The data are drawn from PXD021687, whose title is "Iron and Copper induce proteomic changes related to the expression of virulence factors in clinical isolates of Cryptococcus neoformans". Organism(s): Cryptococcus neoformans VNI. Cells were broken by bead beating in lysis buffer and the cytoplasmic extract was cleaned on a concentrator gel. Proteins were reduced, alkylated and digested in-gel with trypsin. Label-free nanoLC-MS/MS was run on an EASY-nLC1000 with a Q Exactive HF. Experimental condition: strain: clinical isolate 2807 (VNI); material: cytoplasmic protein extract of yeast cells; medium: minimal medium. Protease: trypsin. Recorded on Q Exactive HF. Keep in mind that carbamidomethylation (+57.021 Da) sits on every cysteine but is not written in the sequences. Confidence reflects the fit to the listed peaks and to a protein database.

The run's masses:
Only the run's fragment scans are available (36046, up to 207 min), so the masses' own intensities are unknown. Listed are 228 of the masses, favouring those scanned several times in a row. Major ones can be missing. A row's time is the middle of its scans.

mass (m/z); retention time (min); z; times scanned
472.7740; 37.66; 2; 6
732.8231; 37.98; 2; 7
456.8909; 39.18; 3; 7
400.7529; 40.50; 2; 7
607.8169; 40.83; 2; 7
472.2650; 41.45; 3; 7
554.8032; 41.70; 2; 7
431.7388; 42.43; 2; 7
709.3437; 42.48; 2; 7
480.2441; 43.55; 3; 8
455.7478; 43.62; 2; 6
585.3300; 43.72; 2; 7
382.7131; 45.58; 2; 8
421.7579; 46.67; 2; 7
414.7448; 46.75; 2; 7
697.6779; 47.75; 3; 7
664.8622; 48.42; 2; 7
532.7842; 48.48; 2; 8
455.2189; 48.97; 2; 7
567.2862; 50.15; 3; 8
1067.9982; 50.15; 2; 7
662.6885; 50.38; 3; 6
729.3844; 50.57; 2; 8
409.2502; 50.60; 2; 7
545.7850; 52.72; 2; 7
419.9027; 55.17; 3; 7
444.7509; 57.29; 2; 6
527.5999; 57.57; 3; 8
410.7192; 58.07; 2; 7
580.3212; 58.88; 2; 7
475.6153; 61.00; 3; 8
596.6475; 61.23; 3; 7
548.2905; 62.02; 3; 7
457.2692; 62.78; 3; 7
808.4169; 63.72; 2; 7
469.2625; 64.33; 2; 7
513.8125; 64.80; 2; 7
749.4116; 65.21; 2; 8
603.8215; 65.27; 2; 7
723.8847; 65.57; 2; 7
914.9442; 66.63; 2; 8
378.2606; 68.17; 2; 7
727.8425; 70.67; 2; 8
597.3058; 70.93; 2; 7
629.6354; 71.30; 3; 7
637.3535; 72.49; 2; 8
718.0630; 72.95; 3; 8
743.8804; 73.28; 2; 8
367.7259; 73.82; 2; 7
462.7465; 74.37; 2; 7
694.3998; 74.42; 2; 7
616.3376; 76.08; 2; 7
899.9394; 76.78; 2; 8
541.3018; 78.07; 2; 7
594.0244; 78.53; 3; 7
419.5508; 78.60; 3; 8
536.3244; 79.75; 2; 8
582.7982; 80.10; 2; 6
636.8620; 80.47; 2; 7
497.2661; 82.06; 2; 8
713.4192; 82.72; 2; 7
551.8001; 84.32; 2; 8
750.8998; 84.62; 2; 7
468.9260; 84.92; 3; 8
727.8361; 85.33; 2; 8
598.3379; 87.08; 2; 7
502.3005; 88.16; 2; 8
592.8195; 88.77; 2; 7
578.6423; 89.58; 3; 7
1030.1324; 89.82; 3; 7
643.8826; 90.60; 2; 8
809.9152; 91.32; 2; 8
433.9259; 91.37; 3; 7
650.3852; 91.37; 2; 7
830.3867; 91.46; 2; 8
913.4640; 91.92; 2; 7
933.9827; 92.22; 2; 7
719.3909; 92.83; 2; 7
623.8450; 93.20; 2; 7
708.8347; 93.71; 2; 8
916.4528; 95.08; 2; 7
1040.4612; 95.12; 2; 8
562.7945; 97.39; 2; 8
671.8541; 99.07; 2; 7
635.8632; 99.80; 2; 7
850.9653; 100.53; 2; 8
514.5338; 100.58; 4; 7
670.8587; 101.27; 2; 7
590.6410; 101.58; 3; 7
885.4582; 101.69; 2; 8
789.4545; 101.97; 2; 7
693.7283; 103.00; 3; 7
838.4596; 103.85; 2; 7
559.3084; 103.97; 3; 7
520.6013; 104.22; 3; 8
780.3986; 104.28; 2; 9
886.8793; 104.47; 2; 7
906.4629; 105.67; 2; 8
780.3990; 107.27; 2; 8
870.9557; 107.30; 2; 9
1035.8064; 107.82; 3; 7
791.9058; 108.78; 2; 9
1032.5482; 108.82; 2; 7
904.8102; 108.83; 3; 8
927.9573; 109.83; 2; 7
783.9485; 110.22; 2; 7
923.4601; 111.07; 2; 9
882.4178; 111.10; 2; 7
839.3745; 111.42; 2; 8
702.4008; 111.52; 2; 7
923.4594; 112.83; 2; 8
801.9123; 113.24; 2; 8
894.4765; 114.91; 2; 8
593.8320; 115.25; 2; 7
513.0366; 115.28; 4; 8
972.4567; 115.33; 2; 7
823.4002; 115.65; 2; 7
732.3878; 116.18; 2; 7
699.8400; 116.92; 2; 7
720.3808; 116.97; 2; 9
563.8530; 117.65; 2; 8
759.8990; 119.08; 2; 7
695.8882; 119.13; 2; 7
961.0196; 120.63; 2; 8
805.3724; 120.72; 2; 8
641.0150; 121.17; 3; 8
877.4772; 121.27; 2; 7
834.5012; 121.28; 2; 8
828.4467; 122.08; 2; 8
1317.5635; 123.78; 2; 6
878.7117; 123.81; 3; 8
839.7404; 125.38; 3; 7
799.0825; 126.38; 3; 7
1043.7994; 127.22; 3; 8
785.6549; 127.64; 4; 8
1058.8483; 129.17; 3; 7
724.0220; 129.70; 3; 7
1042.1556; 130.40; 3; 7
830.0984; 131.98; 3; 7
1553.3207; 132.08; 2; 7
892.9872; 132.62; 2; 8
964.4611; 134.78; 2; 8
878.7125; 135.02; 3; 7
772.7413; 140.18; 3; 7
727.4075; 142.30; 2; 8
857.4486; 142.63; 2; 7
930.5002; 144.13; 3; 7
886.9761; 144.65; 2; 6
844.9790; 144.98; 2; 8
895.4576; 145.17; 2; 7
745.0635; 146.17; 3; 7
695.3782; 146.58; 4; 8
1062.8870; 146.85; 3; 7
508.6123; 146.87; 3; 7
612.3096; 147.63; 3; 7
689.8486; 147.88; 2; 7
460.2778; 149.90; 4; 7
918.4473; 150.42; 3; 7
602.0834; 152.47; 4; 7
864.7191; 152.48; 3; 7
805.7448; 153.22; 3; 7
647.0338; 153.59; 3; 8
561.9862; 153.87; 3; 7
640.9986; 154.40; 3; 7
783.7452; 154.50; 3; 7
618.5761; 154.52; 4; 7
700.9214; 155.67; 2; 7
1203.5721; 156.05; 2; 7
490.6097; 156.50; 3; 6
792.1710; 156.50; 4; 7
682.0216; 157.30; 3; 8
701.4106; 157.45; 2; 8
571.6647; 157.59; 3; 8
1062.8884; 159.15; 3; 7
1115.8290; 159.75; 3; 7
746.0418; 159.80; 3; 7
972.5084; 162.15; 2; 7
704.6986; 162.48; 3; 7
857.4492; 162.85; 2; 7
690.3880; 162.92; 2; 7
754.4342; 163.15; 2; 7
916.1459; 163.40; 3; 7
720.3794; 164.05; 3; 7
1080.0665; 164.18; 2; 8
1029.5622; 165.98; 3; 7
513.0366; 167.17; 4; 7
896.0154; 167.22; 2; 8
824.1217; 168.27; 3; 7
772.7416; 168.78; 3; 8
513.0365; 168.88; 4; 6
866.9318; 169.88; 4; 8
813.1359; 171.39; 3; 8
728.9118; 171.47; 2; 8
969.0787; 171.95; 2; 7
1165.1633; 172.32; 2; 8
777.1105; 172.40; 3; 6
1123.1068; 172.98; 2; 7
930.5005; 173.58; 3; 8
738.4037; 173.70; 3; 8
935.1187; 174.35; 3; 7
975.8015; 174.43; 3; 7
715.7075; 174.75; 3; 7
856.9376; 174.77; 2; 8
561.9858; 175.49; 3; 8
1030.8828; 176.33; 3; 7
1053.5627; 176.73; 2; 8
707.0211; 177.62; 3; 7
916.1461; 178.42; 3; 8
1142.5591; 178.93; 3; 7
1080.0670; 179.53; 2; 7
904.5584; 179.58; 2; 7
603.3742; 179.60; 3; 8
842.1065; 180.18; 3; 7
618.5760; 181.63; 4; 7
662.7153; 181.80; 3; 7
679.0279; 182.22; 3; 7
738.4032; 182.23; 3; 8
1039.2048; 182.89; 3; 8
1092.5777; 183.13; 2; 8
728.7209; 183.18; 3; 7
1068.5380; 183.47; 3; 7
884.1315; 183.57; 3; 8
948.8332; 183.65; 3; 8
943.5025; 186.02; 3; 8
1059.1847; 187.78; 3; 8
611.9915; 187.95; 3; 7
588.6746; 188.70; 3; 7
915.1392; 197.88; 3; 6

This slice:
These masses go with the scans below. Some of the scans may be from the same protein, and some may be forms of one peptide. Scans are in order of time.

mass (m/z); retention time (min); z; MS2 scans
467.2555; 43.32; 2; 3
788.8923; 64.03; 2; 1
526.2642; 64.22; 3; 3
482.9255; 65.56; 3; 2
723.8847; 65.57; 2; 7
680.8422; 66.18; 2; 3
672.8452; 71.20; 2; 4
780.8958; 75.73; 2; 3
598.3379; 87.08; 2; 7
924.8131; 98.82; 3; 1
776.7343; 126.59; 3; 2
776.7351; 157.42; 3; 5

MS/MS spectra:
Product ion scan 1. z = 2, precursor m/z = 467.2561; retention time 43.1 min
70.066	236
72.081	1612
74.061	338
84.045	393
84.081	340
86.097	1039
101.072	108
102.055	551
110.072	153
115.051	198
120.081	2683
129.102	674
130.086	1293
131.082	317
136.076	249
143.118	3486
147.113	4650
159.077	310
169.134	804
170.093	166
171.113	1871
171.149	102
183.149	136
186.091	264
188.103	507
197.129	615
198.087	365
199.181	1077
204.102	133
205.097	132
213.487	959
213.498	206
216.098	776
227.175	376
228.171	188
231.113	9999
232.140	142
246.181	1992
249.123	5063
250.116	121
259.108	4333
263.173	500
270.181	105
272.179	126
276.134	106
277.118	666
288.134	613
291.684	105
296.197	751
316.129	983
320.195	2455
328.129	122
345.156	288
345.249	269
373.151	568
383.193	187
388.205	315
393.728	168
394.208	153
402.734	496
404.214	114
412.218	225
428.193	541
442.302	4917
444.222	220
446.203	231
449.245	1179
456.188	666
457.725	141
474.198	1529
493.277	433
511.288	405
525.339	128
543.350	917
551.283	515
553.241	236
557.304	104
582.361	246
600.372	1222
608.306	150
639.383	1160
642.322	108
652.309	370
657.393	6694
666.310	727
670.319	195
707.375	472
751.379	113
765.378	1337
Top hit: EFGGTPVVK (almost certain)
Peaks accounted for:
mz,ion
70.066,immonium P
72.081,immonium V
74.061,immonium T
84.045,immonium E-H2O
84.081,immonium K-NH3
102.055,a1
115.051,GG internal
120.081,immonium F
129.102,y1-H2O
130.086,y1-NH3
131.082,GT-CO internal
147.113,y1
159.077,GT internal
169.134,PV-CO internal
197.129,PV internal
198.087,GGT-H2O internal
205.097,FG internal
216.098,GGT internal
228.171,y2-H2O
246.181,y2
249.123,a2
259.108,b2-H2O
263.173,y5-H2O^2+
272.179,y5^2+
277.118,b2
291.684,y6-H2O^2+
296.197,PVV internal
316.129,b3-H2O
320.195,y7-H2O^2+
345.249,y3
373.151,b4-H2O
393.728,y8-H2O^2+
402.734,y8^2+
442.302,y4
474.198,b5-H2O
525.339,y5-H2O
543.350,y5
582.361,y6-H2O
600.372,y6
639.383,y7-H2O
657.393,y7
670.319,b7-H2O
Likely also present: AVVDFQEK [z=2] - b2 171.113, b3 270.181, y3 404.214, y4 551.283, y5 666.310, y6 765.378

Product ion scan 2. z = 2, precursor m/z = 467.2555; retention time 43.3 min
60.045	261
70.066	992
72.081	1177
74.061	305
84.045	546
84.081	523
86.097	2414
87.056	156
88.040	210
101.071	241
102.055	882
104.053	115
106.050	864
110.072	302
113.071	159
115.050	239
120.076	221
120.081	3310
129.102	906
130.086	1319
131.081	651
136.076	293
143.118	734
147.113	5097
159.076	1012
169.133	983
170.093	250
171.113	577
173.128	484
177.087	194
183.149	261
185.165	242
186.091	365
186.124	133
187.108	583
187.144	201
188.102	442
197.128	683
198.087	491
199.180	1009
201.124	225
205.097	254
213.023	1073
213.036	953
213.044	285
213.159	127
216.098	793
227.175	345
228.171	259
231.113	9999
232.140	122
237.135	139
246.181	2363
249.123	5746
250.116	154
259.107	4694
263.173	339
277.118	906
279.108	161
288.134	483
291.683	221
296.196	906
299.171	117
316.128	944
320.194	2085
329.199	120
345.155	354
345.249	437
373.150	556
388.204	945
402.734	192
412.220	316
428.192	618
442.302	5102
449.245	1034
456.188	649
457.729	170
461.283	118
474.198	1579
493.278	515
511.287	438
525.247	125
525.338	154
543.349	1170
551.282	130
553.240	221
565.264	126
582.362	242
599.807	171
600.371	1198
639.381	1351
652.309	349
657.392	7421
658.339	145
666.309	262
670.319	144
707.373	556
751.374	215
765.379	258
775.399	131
The same precursor as scan 1 and at about the same time. Recurring here: that scan's y1, y2, y3, y4, y5, y6, y7 and y8^2+.
Top hit: EFGGTPVVK (almost certain)
Peaks accounted for:
mz,ion
70.066,immonium P
72.081,immonium V
74.061,immonium T
84.045,immonium E-H2O
84.081,immonium K-NH3
87.056,GG-CO internal
102.055,a1
115.050,GG internal
120.081,immonium F
129.102,y1-H2O
130.086,y1-NH3
131.081,GT-CO internal
147.113,y1
159.076,GT internal
169.133,PV-CO internal
197.128,PV internal
198.087,GGT-H2O internal
205.097,FG internal
216.098,GGT internal
228.171,y2-H2O
246.181,y2
249.123,a2
259.107,b2-H2O
263.173,y5-H2O^2+
277.118,b2
291.683,y6-H2O^2+
296.196,PVV internal
316.128,b3-H2O
320.194,y7-H2O^2+
329.199,y7^2+
345.249,y3
373.150,b4-H2O
402.734,y8^2+
442.302,y4
474.198,b5-H2O
525.338,y5-H2O
543.349,y5
582.362,y6-H2O
600.371,y6
639.381,y7-H2O
657.392,y7
670.319,b7-H2O

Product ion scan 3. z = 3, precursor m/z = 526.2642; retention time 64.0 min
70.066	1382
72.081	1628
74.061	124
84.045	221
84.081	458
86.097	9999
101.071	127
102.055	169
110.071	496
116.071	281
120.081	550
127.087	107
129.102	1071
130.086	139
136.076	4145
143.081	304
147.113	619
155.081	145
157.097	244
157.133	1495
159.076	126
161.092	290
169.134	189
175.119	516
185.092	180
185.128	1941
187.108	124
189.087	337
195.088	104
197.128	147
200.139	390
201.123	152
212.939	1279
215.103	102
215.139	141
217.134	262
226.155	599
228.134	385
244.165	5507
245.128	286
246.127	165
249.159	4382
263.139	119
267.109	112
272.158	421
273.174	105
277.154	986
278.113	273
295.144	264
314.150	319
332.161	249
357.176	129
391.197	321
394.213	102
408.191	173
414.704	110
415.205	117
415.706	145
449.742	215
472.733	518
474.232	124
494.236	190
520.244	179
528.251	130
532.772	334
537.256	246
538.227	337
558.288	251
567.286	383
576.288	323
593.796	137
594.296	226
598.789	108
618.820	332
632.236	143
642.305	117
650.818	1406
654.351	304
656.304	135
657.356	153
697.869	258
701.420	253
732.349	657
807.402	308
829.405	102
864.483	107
Top hit: LYNLEHGVLTM(ox)DR (almost certain)
Peaks accounted for:
mz,ion
72.081,immonium V
74.061,immonium T
84.045,immonium E-H2O
86.097,immonium L/I
102.055,immonium E
110.071,immonium H
129.102,GV-CO internal
136.076,immonium Y
157.097,GV internal
175.119,y1
195.088,HG internal
197.128,LT-H2O internal
200.139,NL-CO internal
215.139,LT internal
228.134,NL internal
249.159,a2
267.109,EH internal
277.154,b2
278.113,YN internal
357.176,NLE internal
391.197,b3
472.733,y8^2+
474.232,y4-CH4SO
494.236,NLEH internal
528.251,y9-H2O^2+
537.256,y9^2+
538.227,y4
593.796,y10^2+
618.820,y11-CH4SO^2+
642.305,y11-NH3^2+
650.818,y11^2+
732.349,y12^2+
807.402,y7

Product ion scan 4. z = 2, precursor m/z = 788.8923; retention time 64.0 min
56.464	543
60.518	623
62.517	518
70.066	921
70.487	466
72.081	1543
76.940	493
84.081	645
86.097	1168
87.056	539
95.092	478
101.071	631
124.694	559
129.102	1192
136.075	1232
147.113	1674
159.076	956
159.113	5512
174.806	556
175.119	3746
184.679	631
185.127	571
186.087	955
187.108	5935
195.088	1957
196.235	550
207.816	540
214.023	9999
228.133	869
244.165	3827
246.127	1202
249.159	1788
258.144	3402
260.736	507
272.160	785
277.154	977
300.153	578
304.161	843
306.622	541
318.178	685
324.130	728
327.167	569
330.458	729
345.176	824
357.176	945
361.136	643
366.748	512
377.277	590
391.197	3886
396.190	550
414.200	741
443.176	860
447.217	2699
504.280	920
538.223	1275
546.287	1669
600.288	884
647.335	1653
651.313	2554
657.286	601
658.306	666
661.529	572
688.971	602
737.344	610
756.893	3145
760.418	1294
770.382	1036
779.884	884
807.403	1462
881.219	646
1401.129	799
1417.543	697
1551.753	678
Same neutral mass as scan 3, in a different charge state and at about the same time. The peaks in common include scan 3's b2, b3, y1, y4 and y7.
Top hit: LYNLEHGVLTM(ox)DR (almost certain)
Peaks accounted for:
mz,ion
72.081,immonium V
86.097,immonium L/I
87.056,immonium N
136.075,immonium Y
175.119,y1
249.159,a2
277.154,b2
324.130,EHG internal
357.176,NLE internal
391.197,b3
504.280,b4
538.223,y4
651.313,y5
756.893,precursor-CH4SO^2+
770.382,b6
779.884,precursor-H2O^2+
807.403,y7

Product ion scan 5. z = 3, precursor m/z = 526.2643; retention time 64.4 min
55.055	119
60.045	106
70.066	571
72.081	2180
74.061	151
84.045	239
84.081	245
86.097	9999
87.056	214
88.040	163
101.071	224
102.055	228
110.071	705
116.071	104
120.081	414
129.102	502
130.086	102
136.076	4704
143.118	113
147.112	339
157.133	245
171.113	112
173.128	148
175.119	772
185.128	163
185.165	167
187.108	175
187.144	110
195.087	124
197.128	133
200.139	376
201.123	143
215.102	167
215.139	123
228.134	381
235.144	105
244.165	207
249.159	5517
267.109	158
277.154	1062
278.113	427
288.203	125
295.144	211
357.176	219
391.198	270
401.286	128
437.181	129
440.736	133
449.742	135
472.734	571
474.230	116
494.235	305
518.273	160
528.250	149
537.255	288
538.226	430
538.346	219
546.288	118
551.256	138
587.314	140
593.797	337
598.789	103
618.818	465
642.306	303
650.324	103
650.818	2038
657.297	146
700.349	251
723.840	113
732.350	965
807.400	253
The same precursor as scan 3 and at about the same time. Recurring here: scan 3's y1, y4, y7, y8^2+, y9^2+, y10^2+, y11^2+ and y12^2+.
Top hit: LYNLEHGVLTM(ox)DR (almost certain)
Peaks accounted for:
mz,ion
72.081,immonium V
74.061,immonium T
84.045,immonium E-H2O
86.097,immonium L/I
87.056,immonium N
88.040,immonium D
102.055,immonium E
110.071,immonium H
136.076,immonium Y
175.119,y1
187.144,LT-CO internal
195.087,HG internal
197.128,LT-H2O internal
200.139,NL-CO internal
215.139,LT internal
228.134,NL internal
249.159,a2
267.109,EH internal
277.154,b2
278.113,YN internal
357.176,NLE internal
391.198,b3
437.181,y3
440.736,y8-CH4SO^2+
472.734,y8^2+
474.230,y4-CH4SO
494.235,NLEH internal
528.250,y9-H2O^2+
537.255,y9^2+
538.226,y4
587.314,y5-CH4SO
593.797,y10^2+
618.818,y11-CH4SO^2+
642.306,y11-NH3^2+
650.818,y11^2+
700.349,y12-CH4SO^2+
723.840,y12-NH3^2+
732.350,y12^2+
807.400,y7

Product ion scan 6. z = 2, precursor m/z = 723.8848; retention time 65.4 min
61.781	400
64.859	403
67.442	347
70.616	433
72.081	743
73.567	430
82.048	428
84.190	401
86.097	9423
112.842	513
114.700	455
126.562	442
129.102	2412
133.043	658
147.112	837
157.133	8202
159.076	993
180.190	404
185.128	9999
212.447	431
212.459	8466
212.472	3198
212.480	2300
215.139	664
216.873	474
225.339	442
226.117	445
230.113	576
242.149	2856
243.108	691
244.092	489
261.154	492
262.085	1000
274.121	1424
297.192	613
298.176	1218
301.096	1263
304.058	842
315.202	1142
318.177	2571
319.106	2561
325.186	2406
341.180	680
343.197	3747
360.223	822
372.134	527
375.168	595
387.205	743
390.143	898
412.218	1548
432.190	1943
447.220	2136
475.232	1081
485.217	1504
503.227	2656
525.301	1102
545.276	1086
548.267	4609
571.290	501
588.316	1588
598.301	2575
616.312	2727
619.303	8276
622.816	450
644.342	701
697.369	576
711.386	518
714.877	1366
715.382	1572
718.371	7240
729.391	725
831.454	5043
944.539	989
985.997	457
Top hit: LAGTCIIVATEGNK (almost certain)
Peaks accounted for:
mz,ion
72.081,immonium V
86.097,immonium L/I
129.102,y1-H2O
133.043,immonium C(cam)
147.112,y1
157.133,a2
159.076,GT internal
185.128,b2
230.113,AGT internal
242.149,b3
261.154,y2
262.085,TC internal
274.121,CI internal
301.096,GTC-H2O internal
315.202,a4
318.177,y3
319.106,GTC internal
325.186,b4-H2O
343.197,b4
375.168,TCI internal
387.205,CII internal
390.143,AGTC internal
432.190,GTCI internal
447.220,y4
475.232,a5
485.217,b5-H2O
503.227,b5
548.267,y5
588.316,a6
598.301,b6-H2O
616.312,b6
619.303,y6
622.816,y12-H2O^2+
711.386,b7-H2O
714.877,precursor-H2O^2+
715.382,precursor-H2O^2+ isotope
718.371,y7
729.391,b7
831.454,y8
944.539,y9

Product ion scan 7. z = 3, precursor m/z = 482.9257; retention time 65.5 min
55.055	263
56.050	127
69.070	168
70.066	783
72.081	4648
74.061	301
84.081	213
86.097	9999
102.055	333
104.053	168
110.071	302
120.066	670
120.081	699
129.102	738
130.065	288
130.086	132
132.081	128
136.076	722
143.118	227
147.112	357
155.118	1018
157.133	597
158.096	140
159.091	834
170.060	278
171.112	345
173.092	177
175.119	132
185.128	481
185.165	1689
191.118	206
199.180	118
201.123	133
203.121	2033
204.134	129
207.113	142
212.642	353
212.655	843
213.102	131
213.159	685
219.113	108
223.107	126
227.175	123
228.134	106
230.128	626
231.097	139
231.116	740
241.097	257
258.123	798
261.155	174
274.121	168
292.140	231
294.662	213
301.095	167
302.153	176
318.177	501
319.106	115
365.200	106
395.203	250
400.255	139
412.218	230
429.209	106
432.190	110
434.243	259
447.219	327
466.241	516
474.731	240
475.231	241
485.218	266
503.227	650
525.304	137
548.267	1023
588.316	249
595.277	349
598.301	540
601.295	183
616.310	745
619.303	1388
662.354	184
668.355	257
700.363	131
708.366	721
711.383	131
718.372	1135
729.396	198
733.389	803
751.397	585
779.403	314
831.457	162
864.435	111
The same neutral mass as scan 6, in a different charge state and at about the same time. Recurring here: that scan's y1, y2, y3, y4, y5, y6, y7 and y8.
Top hit: LAGTCIIVATEGNK (almost certain)
Peaks accounted for:
mz,ion
72.081,immonium V
74.061,y1^2+
84.081,immonium K-NH3
86.097,immonium L/I
102.055,immonium E
129.102,y1-H2O
130.086,y1-NH3
143.118,VA-CO internal
147.112,y1
157.133,a2
171.112,VA internal
173.092,AT internal
185.128,b2
185.165,IV-CO internal
199.180,II-CO internal
213.159,IV internal
227.175,II internal
231.097,TE internal
261.155,y2
274.121,CI internal
301.095,GTC-H2O internal
318.177,y3
319.106,GTC internal
429.209,y4-H2O
432.190,GTCI internal
447.219,y4
475.231,a5
485.218,b5-H2O
503.227,b5
548.267,y5
588.316,a6
598.301,b6-H2O
601.295,y6-H2O
616.310,b6
619.303,y6
700.363,y7-H2O
711.383,b7-H2O
718.372,y7
729.396,b7
831.457,y8

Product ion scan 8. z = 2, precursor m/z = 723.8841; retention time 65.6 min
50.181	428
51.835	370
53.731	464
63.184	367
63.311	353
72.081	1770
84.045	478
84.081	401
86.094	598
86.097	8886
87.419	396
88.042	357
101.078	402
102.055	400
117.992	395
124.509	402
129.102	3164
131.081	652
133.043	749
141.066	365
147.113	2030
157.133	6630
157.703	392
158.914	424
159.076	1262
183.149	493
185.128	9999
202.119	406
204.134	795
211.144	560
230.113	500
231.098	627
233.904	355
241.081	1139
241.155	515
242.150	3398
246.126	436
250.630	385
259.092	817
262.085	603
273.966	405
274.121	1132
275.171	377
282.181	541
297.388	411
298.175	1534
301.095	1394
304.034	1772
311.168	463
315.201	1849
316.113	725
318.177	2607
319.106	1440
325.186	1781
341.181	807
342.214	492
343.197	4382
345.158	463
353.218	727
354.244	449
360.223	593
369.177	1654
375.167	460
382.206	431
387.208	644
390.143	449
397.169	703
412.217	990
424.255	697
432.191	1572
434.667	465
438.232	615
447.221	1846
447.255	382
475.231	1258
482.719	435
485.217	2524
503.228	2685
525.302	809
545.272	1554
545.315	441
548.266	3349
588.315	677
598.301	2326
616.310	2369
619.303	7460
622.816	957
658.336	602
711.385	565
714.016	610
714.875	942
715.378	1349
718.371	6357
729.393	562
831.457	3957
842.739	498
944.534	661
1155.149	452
The same precursor as scan 6 and at about the same time. Shared peaks include scan 6's y1, y3, y4, y5, y6, y7, y8 and y9.
Top hit: LAGTCIIVATEGNK (almost certain)
Peaks accounted for:
mz,ion
72.081,immonium V
84.045,immonium E-H2O
84.081,immonium K-NH3
86.097,immonium L/I
102.055,immonium E
129.102,y1-H2O
131.081,GT-CO internal
133.043,immonium C(cam)
141.066,GT-H2O internal
147.113,y1
157.133,a2
159.076,GT internal
185.128,b2
230.113,AGT internal
231.098,TE internal
242.150,b3
246.126,CI-CO internal
262.085,TC internal
274.121,CI internal
301.095,GTC-H2O internal
315.201,a4
318.177,y3
319.106,GTC internal
325.186,b4-H2O
343.197,b4
375.167,TCI internal
387.208,CII internal
390.143,AGTC internal
432.191,GTCI internal
447.221,y4
475.231,a5
485.217,b5-H2O
503.228,b5
548.266,y5
588.315,a6
598.301,b6-H2O
616.310,b6
619.303,y6
622.816,y12-H2O^2+
658.336,y13-H2O^2+
711.385,b7-H2O
714.875,precursor-H2O^2+
715.378,precursor-H2O^2+ isotope
718.371,y7
729.393,b7
831.457,y8
944.534,y9

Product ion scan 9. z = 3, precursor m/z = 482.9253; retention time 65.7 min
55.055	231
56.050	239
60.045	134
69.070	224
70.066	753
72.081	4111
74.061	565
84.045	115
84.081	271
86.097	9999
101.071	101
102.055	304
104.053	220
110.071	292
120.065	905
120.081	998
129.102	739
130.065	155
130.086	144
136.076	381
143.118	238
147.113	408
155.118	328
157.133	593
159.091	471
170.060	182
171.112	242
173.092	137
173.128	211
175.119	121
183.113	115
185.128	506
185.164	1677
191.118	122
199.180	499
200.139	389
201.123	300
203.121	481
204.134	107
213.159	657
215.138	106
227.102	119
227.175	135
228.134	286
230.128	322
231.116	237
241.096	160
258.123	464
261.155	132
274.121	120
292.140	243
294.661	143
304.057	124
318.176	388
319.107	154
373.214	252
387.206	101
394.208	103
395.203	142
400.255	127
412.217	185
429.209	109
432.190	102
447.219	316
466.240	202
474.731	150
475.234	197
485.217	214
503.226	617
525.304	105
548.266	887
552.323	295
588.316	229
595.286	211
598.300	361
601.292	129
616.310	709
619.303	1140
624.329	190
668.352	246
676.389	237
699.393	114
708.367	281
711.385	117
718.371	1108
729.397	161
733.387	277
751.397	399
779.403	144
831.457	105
The same neutral mass as scan 8, at another charge and at about the same time. Shared peaks include that scan's b7, y1, y3, y4, y5, y6, y7 and y8.
Top hit: LAGTCIIVATEGNK (almost certain)
Peaks accounted for:
mz,ion
72.081,immonium V
74.061,y1^2+
84.045,immonium E-H2O
84.081,immonium K-NH3
86.097,immonium L/I
102.055,immonium E
129.102,y1-H2O
130.086,y1-NH3
143.118,VA-CO internal
147.113,y1
157.133,a2
171.112,VA internal
173.092,AT internal
185.128,b2
185.164,IV-CO internal
199.180,II-CO internal
213.159,IV internal
227.175,II internal
261.155,y2
274.121,CI internal
318.176,y3
319.107,GTC internal
387.206,CII internal
429.209,y4-H2O
432.190,GTCI internal
447.219,y4
475.234,a5
485.217,b5-H2O
503.226,b5
548.266,y5
588.316,a6
598.300,b6-H2O
601.292,y6-H2O
616.310,b6
619.303,y6
711.385,b7-H2O
718.371,y7
729.397,b7
831.457,y8

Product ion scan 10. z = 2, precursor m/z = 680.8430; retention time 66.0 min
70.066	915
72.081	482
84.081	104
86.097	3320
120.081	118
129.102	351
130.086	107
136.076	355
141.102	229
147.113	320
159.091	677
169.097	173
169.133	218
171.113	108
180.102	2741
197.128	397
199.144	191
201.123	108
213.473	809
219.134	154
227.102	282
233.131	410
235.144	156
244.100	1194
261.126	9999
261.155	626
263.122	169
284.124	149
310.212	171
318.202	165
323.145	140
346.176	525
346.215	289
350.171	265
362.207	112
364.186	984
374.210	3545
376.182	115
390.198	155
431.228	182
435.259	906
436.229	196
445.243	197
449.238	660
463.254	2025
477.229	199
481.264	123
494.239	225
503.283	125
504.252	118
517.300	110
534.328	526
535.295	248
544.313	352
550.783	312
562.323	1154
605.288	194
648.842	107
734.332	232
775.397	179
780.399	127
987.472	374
Top hit: IM(ox)IPDGTNLENK (almost certain)
Peaks accounted for:
mz,ion
70.066,immonium P
84.081,immonium K-NH3
86.097,immonium L/I
129.102,y1-H2O
130.086,y1-NH3
147.113,y1
197.128,b2-CH4SO
233.131,a2
261.126,b2
261.155,y2
310.212,b3-CH4SO
346.215,a3
374.210,b3
390.198,y3
494.239,y9^2+
503.283,y4
550.783,y10^2+
648.842,precursor-CH4SO^2+
775.397,y7
987.472,y9

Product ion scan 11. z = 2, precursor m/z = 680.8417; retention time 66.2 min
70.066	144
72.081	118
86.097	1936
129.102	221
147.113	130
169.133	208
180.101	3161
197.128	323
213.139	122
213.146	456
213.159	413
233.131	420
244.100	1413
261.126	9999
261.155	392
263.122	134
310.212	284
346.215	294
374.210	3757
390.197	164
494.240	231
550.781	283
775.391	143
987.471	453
The same precursor as scan 10 and at about the same time. Shared peaks include that scan's b3, y1, y2, y3, y7, y9, y9^2+ and y10^2+.
Top hit: IM(ox)IPDGTNLENK (almost certain)
Peaks accounted for:
mz,ion
70.066,immonium P
86.097,immonium L/I
129.102,y1-H2O
147.113,y1
197.128,b2-CH4SO
233.131,a2
261.126,b2
261.155,y2
310.212,b3-CH4SO
346.215,a3
374.210,b3
390.197,y3
494.240,y9^2+
550.781,y10^2+
775.391,y7
987.471,y9

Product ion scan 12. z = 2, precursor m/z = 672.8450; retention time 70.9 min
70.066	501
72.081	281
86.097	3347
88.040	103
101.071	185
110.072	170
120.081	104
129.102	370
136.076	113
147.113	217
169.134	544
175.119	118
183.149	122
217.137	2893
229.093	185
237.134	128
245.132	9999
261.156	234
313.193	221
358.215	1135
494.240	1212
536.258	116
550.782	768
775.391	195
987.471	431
Against scan 11, the neutral mass is about 15.99 Da lighter. Recurring here: that scan's y1, y2, y7, y9, y9^2+ and y10^2+. Moved by the same mass: that scan's b2 to 245.132, b3 to 358.215.
Top hit: IMIPDGTNLENK (highly likely)
Peaks accounted for:
mz,ion
70.066,immonium P
86.097,immonium L/I
88.040,immonium D
129.102,y1-H2O
147.113,y1
217.137,a2
245.132,b2
261.156,y2
358.215,b3
494.240,y9^2+
550.782,y10^2+
775.391,y7
987.471,y9

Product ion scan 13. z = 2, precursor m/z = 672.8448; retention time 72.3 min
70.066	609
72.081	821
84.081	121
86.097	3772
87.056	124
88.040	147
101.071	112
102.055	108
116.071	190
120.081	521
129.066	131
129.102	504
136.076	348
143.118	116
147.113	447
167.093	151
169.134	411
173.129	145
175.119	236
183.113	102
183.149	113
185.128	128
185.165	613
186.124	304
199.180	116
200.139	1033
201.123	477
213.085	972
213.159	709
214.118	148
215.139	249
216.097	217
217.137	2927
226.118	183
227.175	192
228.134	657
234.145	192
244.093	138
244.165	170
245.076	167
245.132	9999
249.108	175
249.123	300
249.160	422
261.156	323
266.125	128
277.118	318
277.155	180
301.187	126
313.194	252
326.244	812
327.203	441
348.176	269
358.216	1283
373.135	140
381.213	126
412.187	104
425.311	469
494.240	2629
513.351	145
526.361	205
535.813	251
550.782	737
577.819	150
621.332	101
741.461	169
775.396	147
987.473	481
The same precursor as scan 12. Shared peaks include scan 12's b2, b3, y1, y2, y7, y9, y9^2+ and y10^2+.
Top hit: IMIPDGTNLENK (highly likely)
Peaks accounted for:
mz,ion
70.066,immonium P
84.081,immonium K-NH3
86.097,immonium L/I
87.056,immonium N
88.040,immonium D
102.055,immonium E
129.102,y1-H2O
147.113,y1
200.139,NL-CO internal
213.085,PD internal
216.097,TN internal
217.137,a2
228.134,NL internal
244.093,EN internal
245.132,b2
261.156,y2
358.216,b3
494.240,y9^2+
550.782,y10^2+
775.396,y7
987.473,y9

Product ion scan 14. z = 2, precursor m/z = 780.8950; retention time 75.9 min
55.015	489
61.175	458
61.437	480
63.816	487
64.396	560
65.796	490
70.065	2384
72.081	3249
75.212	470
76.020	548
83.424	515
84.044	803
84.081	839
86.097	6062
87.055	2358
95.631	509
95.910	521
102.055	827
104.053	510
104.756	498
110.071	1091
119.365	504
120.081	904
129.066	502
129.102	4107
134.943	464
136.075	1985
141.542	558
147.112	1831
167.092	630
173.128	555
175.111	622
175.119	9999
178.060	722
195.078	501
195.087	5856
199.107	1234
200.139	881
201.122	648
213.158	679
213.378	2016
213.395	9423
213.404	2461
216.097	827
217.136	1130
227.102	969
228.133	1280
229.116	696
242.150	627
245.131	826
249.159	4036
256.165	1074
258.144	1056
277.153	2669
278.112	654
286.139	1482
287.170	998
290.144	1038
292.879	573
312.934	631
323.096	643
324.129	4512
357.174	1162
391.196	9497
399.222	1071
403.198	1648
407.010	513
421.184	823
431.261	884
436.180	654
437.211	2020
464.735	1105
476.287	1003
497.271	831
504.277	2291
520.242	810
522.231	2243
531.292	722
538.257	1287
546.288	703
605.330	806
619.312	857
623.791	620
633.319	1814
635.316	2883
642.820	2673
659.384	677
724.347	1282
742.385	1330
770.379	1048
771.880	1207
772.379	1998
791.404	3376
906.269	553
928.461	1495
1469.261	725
Compared with scan 4, this peptide measures about 15.99 Da lighter. Shared peaks include scan 4's b2, b3, b4, b6 and y1. Shifted by that mass: scan 4's y4 to 522.231, y5 to 635.316, y7 to 791.404.
Top hit: LYNLEHGVLTMDR (almost certain)
Peaks accounted for:
mz,ion
72.081,immonium V
84.044,immonium E-H2O
86.097,immonium L/I
87.055,immonium N
102.055,immonium E
104.053,immonium M
110.071,immonium H
136.075,immonium Y
167.092,HG-CO internal
175.119,y1
195.087,HG internal
200.139,NL-CO internal
213.158,VL internal
228.133,NL internal
249.159,a2
277.153,b2
278.112,YN internal
290.144,y2
324.129,EHG internal
357.174,NLE internal
391.196,b3
421.184,y3
437.211,LEHG internal
464.735,y8^2+
476.287,a4
504.277,b4
522.231,y4
605.330,a5
633.319,b5
635.316,y5
642.820,y11^2+
724.347,y12^2+
742.385,a6
770.379,b6
771.880,precursor-H2O^2+
772.379,precursor-NH3^2+
791.404,y7
928.461,y8

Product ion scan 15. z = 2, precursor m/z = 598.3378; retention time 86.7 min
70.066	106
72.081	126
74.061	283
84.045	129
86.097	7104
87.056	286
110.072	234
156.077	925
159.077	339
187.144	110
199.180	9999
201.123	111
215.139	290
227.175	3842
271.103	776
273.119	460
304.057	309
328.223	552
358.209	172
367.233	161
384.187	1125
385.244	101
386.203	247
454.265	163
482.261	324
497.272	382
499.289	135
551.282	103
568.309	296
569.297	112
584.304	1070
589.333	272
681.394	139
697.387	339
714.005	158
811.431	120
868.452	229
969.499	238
Top hit: LITGNLSIIDH (almost certain)
Peaks accounted for:
mz,ion
74.061,immonium T
86.097,immonium L/I
87.056,immonium N
110.072,immonium H
156.077,y1
159.077,TG internal
187.144,IT-CO internal
199.180,a2
201.123,LS internal
215.139,IT internal
227.175,b2
271.103,y2
273.119,TGN internal
328.223,b3
367.233,b4-H2O
384.187,y3
385.244,b4
386.203,ITGN internal
482.261,b5-NH3
497.272,y4
499.289,b5
584.304,y5
589.333,precursor-H2O^2+
681.394,b7-H2O
697.387,y6
811.431,y7
868.452,y8
969.499,y9

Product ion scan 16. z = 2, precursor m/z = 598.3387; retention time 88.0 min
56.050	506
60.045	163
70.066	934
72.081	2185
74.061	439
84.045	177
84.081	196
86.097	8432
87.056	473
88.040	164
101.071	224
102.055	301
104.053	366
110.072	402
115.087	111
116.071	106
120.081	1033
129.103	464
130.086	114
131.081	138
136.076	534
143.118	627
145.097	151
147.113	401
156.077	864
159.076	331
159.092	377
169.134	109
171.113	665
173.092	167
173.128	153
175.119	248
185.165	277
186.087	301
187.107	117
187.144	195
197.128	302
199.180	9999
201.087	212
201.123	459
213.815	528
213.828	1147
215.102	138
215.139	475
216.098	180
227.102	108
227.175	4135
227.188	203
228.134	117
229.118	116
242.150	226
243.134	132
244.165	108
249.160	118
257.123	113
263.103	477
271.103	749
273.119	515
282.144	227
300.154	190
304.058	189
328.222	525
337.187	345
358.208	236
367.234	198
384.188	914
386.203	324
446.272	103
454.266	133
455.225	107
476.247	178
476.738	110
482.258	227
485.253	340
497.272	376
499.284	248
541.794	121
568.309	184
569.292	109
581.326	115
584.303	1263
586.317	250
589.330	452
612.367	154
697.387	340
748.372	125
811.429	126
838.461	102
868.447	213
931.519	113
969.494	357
The same precursor as scan 15. Shared peaks include scan 15's y2, y3, y4, y5, y6, y7, y8 and y9.
Top hit: LITGNLSIIDH (almost certain)
Peaks accounted for:
mz,ion
60.045,immonium S
74.061,immonium T
86.097,immonium L/I
87.056,immonium N
88.040,immonium D
110.072,immonium H
131.081,TG-CO internal
156.077,y1
159.076,TG internal
173.128,LS-CO internal
187.144,IT-CO internal
197.128,IT-H2O internal
199.180,a2
201.123,LS internal
215.139,IT internal
227.175,b2
228.134,NL internal
229.118,ID internal
271.103,y2
273.119,TGN internal
328.222,b3
367.234,b4-H2O
384.188,y3
386.203,ITGN internal
476.247,y9-H2O^2+
476.738,y9-NH3^2+
482.258,b5-NH3
485.253,y9^2+
497.272,y4
499.284,b5
541.794,y10^2+
584.303,y5
589.330,precursor-H2O^2+
612.367,b6
697.387,y6
811.429,y7
868.447,y8
969.494,y9

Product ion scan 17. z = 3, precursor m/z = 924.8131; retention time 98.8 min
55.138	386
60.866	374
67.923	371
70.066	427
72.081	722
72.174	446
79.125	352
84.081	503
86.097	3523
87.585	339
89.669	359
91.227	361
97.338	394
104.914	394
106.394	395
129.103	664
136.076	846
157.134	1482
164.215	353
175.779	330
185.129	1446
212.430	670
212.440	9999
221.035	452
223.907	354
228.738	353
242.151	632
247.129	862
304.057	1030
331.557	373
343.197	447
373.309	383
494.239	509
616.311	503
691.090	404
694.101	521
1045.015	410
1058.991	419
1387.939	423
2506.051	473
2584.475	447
Compared with scan 6, this peptide measures about 1325.66 Da heavier. Recurring here: scan 6's b2, b3, b4 and b6.
Top hit: LAGTCIIVATEGNKIMIPDGTNLENK (about even)
Peaks accounted for:
mz,ion
70.066,immonium P
72.081,immonium V
84.081,immonium K-NH3
86.097,immonium L/I
129.103,y1-H2O
157.134,a2
185.129,b2
242.151,b3
343.197,b4
494.239,y9^2+
616.311,b6

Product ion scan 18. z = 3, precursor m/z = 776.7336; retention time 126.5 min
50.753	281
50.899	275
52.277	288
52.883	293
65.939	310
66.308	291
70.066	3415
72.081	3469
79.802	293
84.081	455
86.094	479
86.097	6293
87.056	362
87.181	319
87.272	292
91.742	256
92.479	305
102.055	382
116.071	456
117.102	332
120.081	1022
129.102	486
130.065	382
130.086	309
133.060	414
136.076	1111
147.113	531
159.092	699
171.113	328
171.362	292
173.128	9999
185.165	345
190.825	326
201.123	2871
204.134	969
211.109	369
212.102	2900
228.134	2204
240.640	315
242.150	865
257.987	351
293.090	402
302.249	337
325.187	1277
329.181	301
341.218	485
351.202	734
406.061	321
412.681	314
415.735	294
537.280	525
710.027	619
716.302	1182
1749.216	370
Top hit: SIPNITELDHLTVSGDVWFGK (highly likely)
Peaks accounted for:
mz,ion
70.066,immonium P
72.081,immonium V
84.081,immonium K-NH3
86.097,immonium L/I
87.056,immonium N
102.055,immonium E
120.081,immonium F
129.102,y1-H2O
130.086,y1-NH3
147.113,y1
159.092,immonium W
173.128,a2
201.123,b2
204.134,y2
212.102,PN internal
228.134,NI internal
325.187,IPN internal
329.181,NIT internal
351.202,y3
537.280,y4
710.027,y19^3+

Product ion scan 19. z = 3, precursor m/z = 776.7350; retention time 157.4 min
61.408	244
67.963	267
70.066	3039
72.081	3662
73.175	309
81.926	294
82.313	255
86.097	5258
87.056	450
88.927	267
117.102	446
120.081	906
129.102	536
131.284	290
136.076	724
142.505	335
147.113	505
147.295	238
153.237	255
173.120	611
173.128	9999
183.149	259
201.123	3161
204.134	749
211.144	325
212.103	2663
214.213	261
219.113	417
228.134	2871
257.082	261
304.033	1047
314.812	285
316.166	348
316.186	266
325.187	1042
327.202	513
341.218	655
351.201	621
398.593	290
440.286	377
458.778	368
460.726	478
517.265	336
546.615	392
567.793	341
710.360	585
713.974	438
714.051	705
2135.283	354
The same precursor as scan 18, but 31 min later. Recurring here: that scan's b2, y1, y2 and y3.
Top hit: SIPNITELDHLTVSGDVWFGK (about even)
Peaks accounted for:
mz,ion
70.066,immonium P
72.081,immonium V
86.097,immonium L/I
87.056,immonium N
120.081,immonium F
129.102,y1-H2O
147.113,y1
173.128,a2
183.149,IP-CO internal
201.123,b2
204.134,y2
211.144,IP internal
212.103,PN internal
228.134,NI internal
325.187,IPN internal
351.201,y3

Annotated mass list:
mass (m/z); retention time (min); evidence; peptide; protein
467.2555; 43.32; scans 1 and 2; EFGGTPVVK; UTP--glucose-1-phosphate uridylyltransferase (J9VMZ2)
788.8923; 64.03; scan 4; LYNLEHGVLTM(ox)DR; UTP--glucose-1-phosphate uridylyltransferase (J9VMZ2)
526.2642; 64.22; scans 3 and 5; LYNLEHGVLTM(ox)DR; UTP--glucose-1-phosphate uridylyltransferase (J9VMZ2)
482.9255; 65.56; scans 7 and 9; LAGTCIIVATEGNK; UTP--glucose-1-phosphate uridylyltransferase (J9VMZ2)
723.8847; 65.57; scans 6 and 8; LAGTCIIVATEGNK; UTP--glucose-1-phosphate uridylyltransferase (J9VMZ2)
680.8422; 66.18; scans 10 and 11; IM(ox)IPDGTNLENK; UTP--glucose-1-phosphate uridylyltransferase (J9VMZ2)
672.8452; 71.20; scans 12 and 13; IMIPDGTNLENK; UTP--glucose-1-phosphate uridylyltransferase (J9VMZ2)
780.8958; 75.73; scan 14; LYNLEHGVLTMDR; UTP--glucose-1-phosphate uridylyltransferase (J9VMZ2)
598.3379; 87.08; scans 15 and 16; LITGNLSIIDH; UTP--glucose-1-phosphate uridylyltransferase (J9VMZ2)
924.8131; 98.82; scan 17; LAGTCIIVATEGNKIMIPDGTNLENK (uncertain); UTP--glucose-1-phosphate uridylyltransferase (J9VMZ2), if the peptide is right
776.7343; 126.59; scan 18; SIPNITELDHLTVSGDVWFGK; UTP--glucose-1-phosphate uridylyltransferase (J9VMZ2)
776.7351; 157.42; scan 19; SIPNITELDHLTVSGDVWFGK (uncertain); UTP--glucose-1-phosphate uridylyltransferase (J9VMZ2), if the peptide is right

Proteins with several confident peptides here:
- Scans 1, 2, 3, 4, 5, 6, 7, 8, 9, 10, 11, 12, 13, 14, 15, 16 and 18: 6 peptides of UTP--glucose-1-phosphate uridylyltransferase (CNAG_02748, J9VMZ2). These scans cover residues 403-415, 418-426, 443-463 and 467-503 of its 503 residues. Scans 17 and 19 may belong here too.